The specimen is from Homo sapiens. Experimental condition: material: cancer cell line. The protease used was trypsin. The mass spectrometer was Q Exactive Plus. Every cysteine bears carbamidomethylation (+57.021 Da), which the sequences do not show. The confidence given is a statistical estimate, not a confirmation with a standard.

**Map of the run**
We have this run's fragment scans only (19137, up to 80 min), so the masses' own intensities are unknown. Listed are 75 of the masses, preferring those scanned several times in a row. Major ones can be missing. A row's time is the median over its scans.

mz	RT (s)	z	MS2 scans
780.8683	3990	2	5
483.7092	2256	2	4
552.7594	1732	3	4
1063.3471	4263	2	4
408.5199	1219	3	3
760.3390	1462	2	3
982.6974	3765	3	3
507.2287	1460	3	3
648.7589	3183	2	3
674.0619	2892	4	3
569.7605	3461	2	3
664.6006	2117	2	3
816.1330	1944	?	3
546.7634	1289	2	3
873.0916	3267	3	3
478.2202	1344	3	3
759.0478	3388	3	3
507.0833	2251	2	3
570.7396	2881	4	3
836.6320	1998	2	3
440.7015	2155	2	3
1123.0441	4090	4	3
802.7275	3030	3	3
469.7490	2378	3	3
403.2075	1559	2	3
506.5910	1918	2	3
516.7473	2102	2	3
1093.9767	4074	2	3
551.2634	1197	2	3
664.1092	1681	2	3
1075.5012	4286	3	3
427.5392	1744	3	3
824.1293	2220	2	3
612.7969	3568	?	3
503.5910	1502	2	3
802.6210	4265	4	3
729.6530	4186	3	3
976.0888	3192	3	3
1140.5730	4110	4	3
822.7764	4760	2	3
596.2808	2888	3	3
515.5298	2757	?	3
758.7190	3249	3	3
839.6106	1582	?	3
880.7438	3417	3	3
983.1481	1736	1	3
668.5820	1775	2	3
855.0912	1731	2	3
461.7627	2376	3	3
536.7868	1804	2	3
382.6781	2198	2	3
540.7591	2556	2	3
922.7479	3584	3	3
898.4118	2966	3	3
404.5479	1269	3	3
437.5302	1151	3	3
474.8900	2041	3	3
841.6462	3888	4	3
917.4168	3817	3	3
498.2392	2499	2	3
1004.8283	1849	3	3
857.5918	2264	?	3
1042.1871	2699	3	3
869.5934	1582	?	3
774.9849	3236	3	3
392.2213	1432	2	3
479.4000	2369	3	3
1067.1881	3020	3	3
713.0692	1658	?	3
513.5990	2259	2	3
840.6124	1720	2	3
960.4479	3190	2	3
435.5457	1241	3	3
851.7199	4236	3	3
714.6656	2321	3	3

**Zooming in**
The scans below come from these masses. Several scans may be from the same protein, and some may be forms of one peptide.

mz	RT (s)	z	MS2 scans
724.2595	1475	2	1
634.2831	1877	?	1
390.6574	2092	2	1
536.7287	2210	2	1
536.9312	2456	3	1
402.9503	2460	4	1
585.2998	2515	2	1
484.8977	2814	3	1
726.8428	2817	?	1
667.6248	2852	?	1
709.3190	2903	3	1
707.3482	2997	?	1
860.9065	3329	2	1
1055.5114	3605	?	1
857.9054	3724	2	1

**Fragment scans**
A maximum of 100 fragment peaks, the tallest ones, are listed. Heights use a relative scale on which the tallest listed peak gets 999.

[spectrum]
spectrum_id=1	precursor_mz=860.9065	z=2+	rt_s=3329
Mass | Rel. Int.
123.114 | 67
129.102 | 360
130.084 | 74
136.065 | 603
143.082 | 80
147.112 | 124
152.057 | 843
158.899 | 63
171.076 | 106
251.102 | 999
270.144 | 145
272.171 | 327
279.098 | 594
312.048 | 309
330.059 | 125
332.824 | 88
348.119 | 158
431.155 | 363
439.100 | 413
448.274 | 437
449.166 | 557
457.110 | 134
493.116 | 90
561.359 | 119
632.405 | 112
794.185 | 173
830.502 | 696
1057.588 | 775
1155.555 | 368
Leading candidate: DYSTVSAS[+79.9663]PTALSTLK
Confidence: likely
Alternative assignments: DYSTVS[+79.9663]ASPTALSTLK (long shot)
Source protein: Rho guanine nucleotide exchange factor 5 (ARHGEF5, Q12774)
Peak annotations (best match): 129.10 y1-H2O, 147.11 y1, 251.10 a2, 270.14 int(PTA), 279.10 b2, 348.12 b3-H2O, 448.27 y4, 449.17 b4-H2O, 561.36 y5, 632.41 y6, 830.50 y8, 1057.59 y11-H3PO4, 1155.56 y11

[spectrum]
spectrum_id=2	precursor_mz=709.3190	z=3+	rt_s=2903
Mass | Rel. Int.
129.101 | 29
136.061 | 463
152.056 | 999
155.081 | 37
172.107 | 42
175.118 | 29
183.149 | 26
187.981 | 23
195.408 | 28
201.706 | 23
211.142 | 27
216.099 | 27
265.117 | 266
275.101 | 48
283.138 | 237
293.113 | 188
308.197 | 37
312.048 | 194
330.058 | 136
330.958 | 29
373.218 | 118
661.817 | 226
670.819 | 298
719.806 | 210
Leading candidate: EYIPGQPPLSQSSDSS[+79.9663]PTR
Confidence: long shot
Alternative assignments: EYIPGQPPLSQSSDS[+79.9663]SPTR (long shot); EYIPGQPPLSQSS[+79.9663]DSSPTR (long shot); EYIPGQPPLSQS[+79.9663]SDSSPTR (long shot)
Source protein: Bifunctional glutamate/proline--tRNA ligase (EPRS1, P07814), if the peptide is right
Peak annotations (best match): 175.12 y1, 265.12 a2, 275.10 b2-H2O, 283.14 int(PGQ), 293.11 b2, 308.20 int(PPL), 373.22 y3, 670.82 y13-H3PO4++, 719.81 y13++

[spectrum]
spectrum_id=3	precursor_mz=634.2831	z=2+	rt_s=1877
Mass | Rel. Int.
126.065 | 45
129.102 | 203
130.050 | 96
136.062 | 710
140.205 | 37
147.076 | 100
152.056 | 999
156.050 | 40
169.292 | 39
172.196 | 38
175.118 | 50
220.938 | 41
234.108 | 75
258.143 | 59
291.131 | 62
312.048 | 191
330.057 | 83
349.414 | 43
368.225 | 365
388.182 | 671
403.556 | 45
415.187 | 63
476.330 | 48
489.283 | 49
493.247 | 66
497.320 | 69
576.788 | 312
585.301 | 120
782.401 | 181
Leading candidate: KS[+79.9663]GIPTSEPGSQ
Confidence: toss-up
Alternative assignments: KSGIPTS[+79.9663]EPGSQ (long shot); KSGIPT[+79.9663]SEPGSQ (long shot)
Source protein: Dedicator of cytokinesis protein 5 (DOCK5, Q9H7D0)
Peak annotations (best match): 130.05 y1-NH3, 147.08 y1, 234.11 y2, 291.13 y3, 368.23 b4-H3PO4, 388.18 y4, 585.30 p-H3PO4++, 782.40 b8-H3PO4

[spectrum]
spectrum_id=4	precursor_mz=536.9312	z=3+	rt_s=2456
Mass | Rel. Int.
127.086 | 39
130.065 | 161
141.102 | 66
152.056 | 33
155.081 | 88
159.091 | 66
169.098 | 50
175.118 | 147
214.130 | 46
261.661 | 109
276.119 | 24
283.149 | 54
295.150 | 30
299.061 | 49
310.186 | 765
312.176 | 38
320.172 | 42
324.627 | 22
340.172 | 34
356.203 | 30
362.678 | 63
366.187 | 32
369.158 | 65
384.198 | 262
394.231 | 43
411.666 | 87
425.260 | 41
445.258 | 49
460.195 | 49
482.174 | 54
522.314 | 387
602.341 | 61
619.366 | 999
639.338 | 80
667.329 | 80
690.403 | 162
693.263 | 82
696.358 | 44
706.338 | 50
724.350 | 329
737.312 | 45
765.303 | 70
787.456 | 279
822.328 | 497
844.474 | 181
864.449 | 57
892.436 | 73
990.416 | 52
Leading candidate: RGS[+79.9663]TPWGPAPPLHR
Confidence: toss-up
Alternative assignments: RGST[+79.9663]PWGPAPPLHR (toss-up)
Source protein: GTP-binding protein RAD (RRAD, P55042)
Peak annotations (best match): 127.09 int(GP-CO), 141.10 int(PA-CO), 155.08 int(GP), 159.09 Imm-W, 169.10 int(PA), 175.12 y1, 214.13 b2, 261.66 y4++, 283.15 b3-H3PO4, 295.15 y2-NH3, 310.19 y5++, 312.18 y2, 362.68 b7-H3PO4++, 384.20 b4-H3PO4, 394.23 y7++, 411.67 b7++, 425.26 y3, 445.26 int(PPLH), 460.20 b8++, 482.17 b4, 522.31 y4, 602.34 y5-NH3, 619.37 y5, 667.33 b6-H3PO4, 690.40 y6, 724.35 b7-H3PO4, 737.31 a6, 765.30 b6, 787.46 y7, 822.33 b7, 844.47 y8, 892.44 b9-H3PO4, 990.42 b9

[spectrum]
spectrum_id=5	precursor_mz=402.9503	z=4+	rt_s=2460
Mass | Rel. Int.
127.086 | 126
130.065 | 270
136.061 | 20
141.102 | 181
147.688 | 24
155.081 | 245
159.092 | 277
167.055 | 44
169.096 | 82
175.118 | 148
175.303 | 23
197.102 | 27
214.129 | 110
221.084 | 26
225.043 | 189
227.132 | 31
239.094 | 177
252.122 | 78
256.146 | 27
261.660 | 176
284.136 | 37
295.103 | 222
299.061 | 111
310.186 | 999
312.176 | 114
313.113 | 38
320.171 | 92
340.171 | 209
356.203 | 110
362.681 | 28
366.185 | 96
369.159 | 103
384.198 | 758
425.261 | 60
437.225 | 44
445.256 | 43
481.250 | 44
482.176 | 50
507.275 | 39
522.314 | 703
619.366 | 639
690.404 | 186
Leading candidate: RGST[+79.9663]PWGPAPPLHR
Confidence: toss-up
Alternative assignments: RGS[+79.9663]TPWGPAPPLHR (long shot)
Source protein: GTP-binding protein RAD (RRAD, P55042)
Peak annotations (best match): 127.09 int(GP-CO), 141.10 int(PA-CO), 155.08 int(GP), 159.09 Imm-W, 169.10 int(PA), 175.12 y1, 197.10 b2-NH3, 214.13 b2, 261.66 y4++, 284.14 b3-NH3, 310.19 y5++, 312.18 y2, 362.68 b7-H3PO4++, 384.20 b4-H3PO4, 425.26 y3, 445.26 int(PPLH), 481.25 b5-H3PO4, 482.18 b4, 522.31 y4, 619.37 y5, 690.40 y6

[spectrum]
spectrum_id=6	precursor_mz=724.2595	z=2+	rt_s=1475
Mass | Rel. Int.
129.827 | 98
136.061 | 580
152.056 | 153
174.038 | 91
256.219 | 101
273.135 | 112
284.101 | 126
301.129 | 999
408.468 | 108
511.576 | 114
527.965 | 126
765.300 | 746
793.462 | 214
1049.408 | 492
Leading candidate: YHSQS[+79.9663]PSMCDR
Confidence: toss-up
Alternative assignments: YHS[+79.9663]QSPSMCDR (long shot)
Source protein: Forkhead box protein F1 (FOXF1, Q12946), if the peptide is right
Peak annotations (best match): 273.14 a2, 301.13 b2, 765.30 y6, 1049.41 y9-H3PO4

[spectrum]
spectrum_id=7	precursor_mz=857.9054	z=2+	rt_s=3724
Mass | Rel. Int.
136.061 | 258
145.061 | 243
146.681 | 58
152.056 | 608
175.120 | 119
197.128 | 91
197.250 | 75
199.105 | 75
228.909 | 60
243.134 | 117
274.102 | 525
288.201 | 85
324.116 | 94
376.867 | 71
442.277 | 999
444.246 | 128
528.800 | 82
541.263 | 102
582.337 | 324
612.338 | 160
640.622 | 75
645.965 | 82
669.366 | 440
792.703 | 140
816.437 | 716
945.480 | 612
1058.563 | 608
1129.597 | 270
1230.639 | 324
Leading candidate: SGELTALEFSAS[+79.9663]PGLR
Confidence: very likely
Source protein: Rho guanine nucleotide exchange factor 5 (ARHGEF5, Q12774)
Peak annotations: 145.06 b2, 175.12 y1, 243.13 int(EL), 274.10 b3, 288.20 y2, 442.28 y4, 541.26 b6-H2O, 582.34 y6-H3PO4, 669.37 y7-H3PO4, 816.44 y8-H3PO4, 945.48 y9-H3PO4, 1058.56 y10-H3PO4, 1129.60 y11-H3PO4, 1230.64 y12-H3PO4

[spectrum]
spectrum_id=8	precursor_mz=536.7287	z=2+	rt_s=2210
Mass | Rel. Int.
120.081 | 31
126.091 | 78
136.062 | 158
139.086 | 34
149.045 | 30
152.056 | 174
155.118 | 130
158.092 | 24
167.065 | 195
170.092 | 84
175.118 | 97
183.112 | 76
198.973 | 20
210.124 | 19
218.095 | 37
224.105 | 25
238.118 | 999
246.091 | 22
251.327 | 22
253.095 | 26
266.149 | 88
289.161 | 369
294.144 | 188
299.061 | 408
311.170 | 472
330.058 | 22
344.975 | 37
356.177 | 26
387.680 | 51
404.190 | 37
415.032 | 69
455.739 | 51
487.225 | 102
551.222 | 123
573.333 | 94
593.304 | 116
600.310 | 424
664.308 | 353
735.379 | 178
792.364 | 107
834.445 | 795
Leading candidate: S[+79.9663]LQLM[+15.9949]DNR
Confidence: near certain
Source protein: Dedicator of cytokinesis protein 5 (DOCK5, Q9H7D0)
Peak annotations: 158.09 y1-NH3, 175.12 y1, 183.11 b2-H3PO4, 253.10 a2, 289.16 y2, 311.17 b3-H3PO4, 387.68 y6-H2O++, 404.19 y3, 487.23 y4-CH4SO, 551.22 y4, 600.31 y5-CH4SO, 664.31 y5, 792.36 y6

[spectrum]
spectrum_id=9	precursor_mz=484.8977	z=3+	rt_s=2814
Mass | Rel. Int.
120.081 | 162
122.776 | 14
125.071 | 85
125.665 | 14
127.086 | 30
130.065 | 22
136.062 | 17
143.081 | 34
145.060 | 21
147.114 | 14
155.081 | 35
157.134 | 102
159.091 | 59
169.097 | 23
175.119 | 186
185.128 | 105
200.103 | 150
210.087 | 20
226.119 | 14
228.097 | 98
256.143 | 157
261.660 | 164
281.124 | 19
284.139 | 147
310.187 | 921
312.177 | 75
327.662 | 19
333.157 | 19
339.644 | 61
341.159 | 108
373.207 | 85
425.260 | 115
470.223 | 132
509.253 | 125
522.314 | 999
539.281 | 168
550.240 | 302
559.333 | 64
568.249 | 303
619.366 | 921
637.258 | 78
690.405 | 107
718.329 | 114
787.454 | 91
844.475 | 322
Leading candidate: GST[+79.9663]PWGPAPPLHR
Confidence: very likely
Alternative assignments: GS[+79.9663]TPWGPAPPLHR (long shot)
Source protein: GTP-binding protein RAD (RRAD, P55042)
Peak annotations (best match): 127.09 int(GP-CO), 145.06 b2, 155.08 int(GP), 159.09 Imm-W, 169.10 int(PA), 175.12 y1, 226.12 int(GPA), 228.10 b3-H3PO4, 256.14 int(PW-CO), 261.66 y4++, 284.14 int(PW), 310.19 y5++, 312.18 y2, 341.16 int(PWG), 425.26 y3, 522.31 y4, 568.25 b6-H3PO4, 619.37 y5, 690.41 y6, 787.45 y7, 844.48 y8

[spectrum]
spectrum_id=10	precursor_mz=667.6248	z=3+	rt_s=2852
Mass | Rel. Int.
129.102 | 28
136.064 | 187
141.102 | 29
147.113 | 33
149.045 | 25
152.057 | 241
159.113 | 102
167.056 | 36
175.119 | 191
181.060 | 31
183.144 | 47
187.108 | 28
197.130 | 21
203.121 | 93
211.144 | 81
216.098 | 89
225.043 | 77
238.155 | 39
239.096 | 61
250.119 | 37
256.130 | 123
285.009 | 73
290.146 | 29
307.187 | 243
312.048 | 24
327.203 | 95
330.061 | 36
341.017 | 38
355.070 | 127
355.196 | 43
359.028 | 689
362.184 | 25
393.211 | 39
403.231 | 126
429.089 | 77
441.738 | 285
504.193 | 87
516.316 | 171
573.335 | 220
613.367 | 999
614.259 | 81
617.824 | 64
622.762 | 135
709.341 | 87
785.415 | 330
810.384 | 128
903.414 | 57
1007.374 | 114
Leading candidate: SQSSHSYDDS[+79.9663]TLPLIDR
Confidence: toss-up
Alternative assignments: SQSSHSYDDST[+79.9663]LPLIDR (toss-up)
Source protein: Catenin delta-1 (CTNND1, O60716)
Peak annotations (best match): 175.12 y1, 216.10 b2, 290.15 y2, 307.19 y5++, 403.23 y3, 504.19 b9++, 516.32 y4, 613.37 y5, 614.26 b6, 1007.37 b9

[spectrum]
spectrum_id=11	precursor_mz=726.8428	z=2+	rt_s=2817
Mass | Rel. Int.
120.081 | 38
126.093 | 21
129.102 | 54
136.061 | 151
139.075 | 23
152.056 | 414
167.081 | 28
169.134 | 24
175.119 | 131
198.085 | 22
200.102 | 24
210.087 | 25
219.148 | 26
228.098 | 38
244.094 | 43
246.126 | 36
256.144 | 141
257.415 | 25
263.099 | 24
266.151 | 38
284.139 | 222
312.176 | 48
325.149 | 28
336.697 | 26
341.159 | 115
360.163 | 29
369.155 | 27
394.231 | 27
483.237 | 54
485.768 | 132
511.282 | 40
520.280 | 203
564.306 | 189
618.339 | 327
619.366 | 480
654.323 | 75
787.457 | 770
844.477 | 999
The same neutral mass as scan 9, at another charge and at about the same time. Shared peaks include that scan's y1, y2, y5, y7 and y8.
Leading candidate: GST[+79.9663]PWGPAPPLHR
Confidence: very likely
Alternative assignments: GS[+79.9663]TPWGPAPPLHR (long shot)
Source protein: GTP-binding protein RAD (RRAD, P55042)
Peak annotations (best match): 175.12 y1, 228.10 b3-H3PO4, 256.14 int(PW-CO), 266.15 int(PAP), 284.14 int(PW), 312.18 y2, 325.15 b4-H3PO4, 341.16 int(PWG), 394.23 y7++, 564.31 y10++, 619.37 y5, 787.46 y7, 844.48 y8

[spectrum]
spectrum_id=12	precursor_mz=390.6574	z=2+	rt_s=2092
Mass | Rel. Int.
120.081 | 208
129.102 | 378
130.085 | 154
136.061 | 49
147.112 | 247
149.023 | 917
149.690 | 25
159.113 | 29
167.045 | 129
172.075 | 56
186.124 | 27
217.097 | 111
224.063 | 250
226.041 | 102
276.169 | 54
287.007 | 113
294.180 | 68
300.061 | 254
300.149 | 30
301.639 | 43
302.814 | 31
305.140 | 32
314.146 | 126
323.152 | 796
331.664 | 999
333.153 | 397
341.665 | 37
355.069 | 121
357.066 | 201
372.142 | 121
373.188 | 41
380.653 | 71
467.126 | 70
Leading candidate: no reliable match

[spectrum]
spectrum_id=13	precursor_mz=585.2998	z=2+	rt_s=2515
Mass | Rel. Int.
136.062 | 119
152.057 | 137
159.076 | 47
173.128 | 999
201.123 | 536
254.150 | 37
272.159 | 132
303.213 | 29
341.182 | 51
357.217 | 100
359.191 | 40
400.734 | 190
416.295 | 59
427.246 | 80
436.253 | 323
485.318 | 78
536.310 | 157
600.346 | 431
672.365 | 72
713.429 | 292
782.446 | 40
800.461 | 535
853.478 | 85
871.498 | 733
Leading candidate: SLASLDS[+79.9663]LRK
Confidence: near certain
Source protein: Catenin delta-1 (CTNND1, O60716)
Peak annotations: 159.08 int(AS), 173.13 a2, 201.12 b2, 254.15 b3-H2O, 272.16 b3, 303.21 y2, 341.18 b4-H2O, 357.22 y6-H3PO4++, 359.19 b4, 400.73 y7-H3PO4++, 416.30 y3, 436.25 y8-H3PO4++, 485.32 y4-H3PO4, 536.31 p-H3PO4++, 600.35 y5-H3PO4, 713.43 y6-H3PO4, 800.46 y7-H3PO4, 871.50 y8-H3PO4

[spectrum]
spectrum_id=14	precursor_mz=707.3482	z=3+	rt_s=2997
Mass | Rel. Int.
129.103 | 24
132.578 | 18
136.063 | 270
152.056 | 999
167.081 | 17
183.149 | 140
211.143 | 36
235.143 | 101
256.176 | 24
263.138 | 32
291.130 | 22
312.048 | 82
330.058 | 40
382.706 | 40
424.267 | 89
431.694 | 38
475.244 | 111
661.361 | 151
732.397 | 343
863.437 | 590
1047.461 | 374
Leading candidate: VRVS[+79.9663]PQDANPLMANGTLTR
Confidence: very likely
Source protein: Catenin delta-1 (CTNND1, O60716)
Peak annotations: 183.15 int(PL-CO), 211.14 int(PL), 256.18 b2, 382.71 b7-H3PO4++, 424.27 b4-H3PO4, 431.69 b7++, 475.24 b9-H3PO4++, 661.36 y6, 732.40 y7, 863.44 y8, 1047.46 b9

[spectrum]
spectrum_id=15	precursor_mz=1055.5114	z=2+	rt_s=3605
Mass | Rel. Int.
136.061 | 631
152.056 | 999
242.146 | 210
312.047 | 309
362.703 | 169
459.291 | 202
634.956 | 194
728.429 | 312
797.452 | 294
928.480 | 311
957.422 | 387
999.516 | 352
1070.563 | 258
Leading candidate: GAILSEEELAAMS[+79.9663]PTAAAVAK
Confidence: very likely
Source protein: Nucleoprotein TPR (TPR, P12270)
Peak annotations: 242.15 b3, 459.29 y5, 728.43 y8, 797.45 y9-H3PO4, 928.48 y10-H3PO4, 999.52 y11-H3PO4, 1070.56 y12-H3PO4

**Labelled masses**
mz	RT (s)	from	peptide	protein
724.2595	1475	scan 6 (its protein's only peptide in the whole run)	YHSQS[+79.9663]PSMCDR (only a guess)	FOXF1, if the peptide is right (rests on one peptide)
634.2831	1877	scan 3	KS[+79.9663]GIPTSEPGSQ (site uncertain)	DOCK5
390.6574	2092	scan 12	unknown	-
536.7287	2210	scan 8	S[+79.9663]LQLM[+15.9949]DNR	DOCK5
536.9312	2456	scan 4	RGS[+79.9663]TPWGPAPPLHR (site uncertain)	RRAD
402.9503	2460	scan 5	RGST[+79.9663]PWGPAPPLHR (site uncertain)	RRAD
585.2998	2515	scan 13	SLASLDS[+79.9663]LRK	CTNND1
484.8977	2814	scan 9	GST[+79.9663]PWGPAPPLHR (site uncertain)	RRAD
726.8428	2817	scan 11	GST[+79.9663]PWGPAPPLHR (site uncertain)	RRAD
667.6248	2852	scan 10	SQSSHSYDDS[+79.9663]TLPLIDR (site uncertain)	CTNND1
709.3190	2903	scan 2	EYIPGQPPLSQSSDSS[+79.9663]PTR (only a guess)	EPRS1, if the peptide is right
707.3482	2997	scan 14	VRVS[+79.9663]PQDANPLMANGTLTR	CTNND1
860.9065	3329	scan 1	DYSTVSAS[+79.9663]PTALSTLK (site uncertain)	ARHGEF5
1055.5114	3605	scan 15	GAILSEEELAAMS[+79.9663]PTAAAVAK	TPR
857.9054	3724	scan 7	SGELTALEFSAS[+79.9663]PGLR	ARHGEF5

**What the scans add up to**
- Scans 1 and 7: 2 peptides of Rho guanine nucleotide exchange factor 5 (ARHGEF5, Q12774). These scans cover residues 655-670 and 1394-1409 of its 1597 residues.
- Scans 3 and 8: 2 peptides of Dedicator of cytokinesis protein 5 (DOCK5, Q9H7D0). These scans cover residues 1766-1773 and 1859-1870 of its 1870 residues.
- Scans 4, 5, 9 and 11: 2 peptides of GTP-binding protein RAD (RRAD, P55042). These scans cover residues 24-37 of its 308 residues.
- Scans 10, 13 and 14: 3 peptides of Catenin delta-1 (CTNND1, O60716). These scans cover residues 44-62, 346-355 and 859-875 of its 968 residues.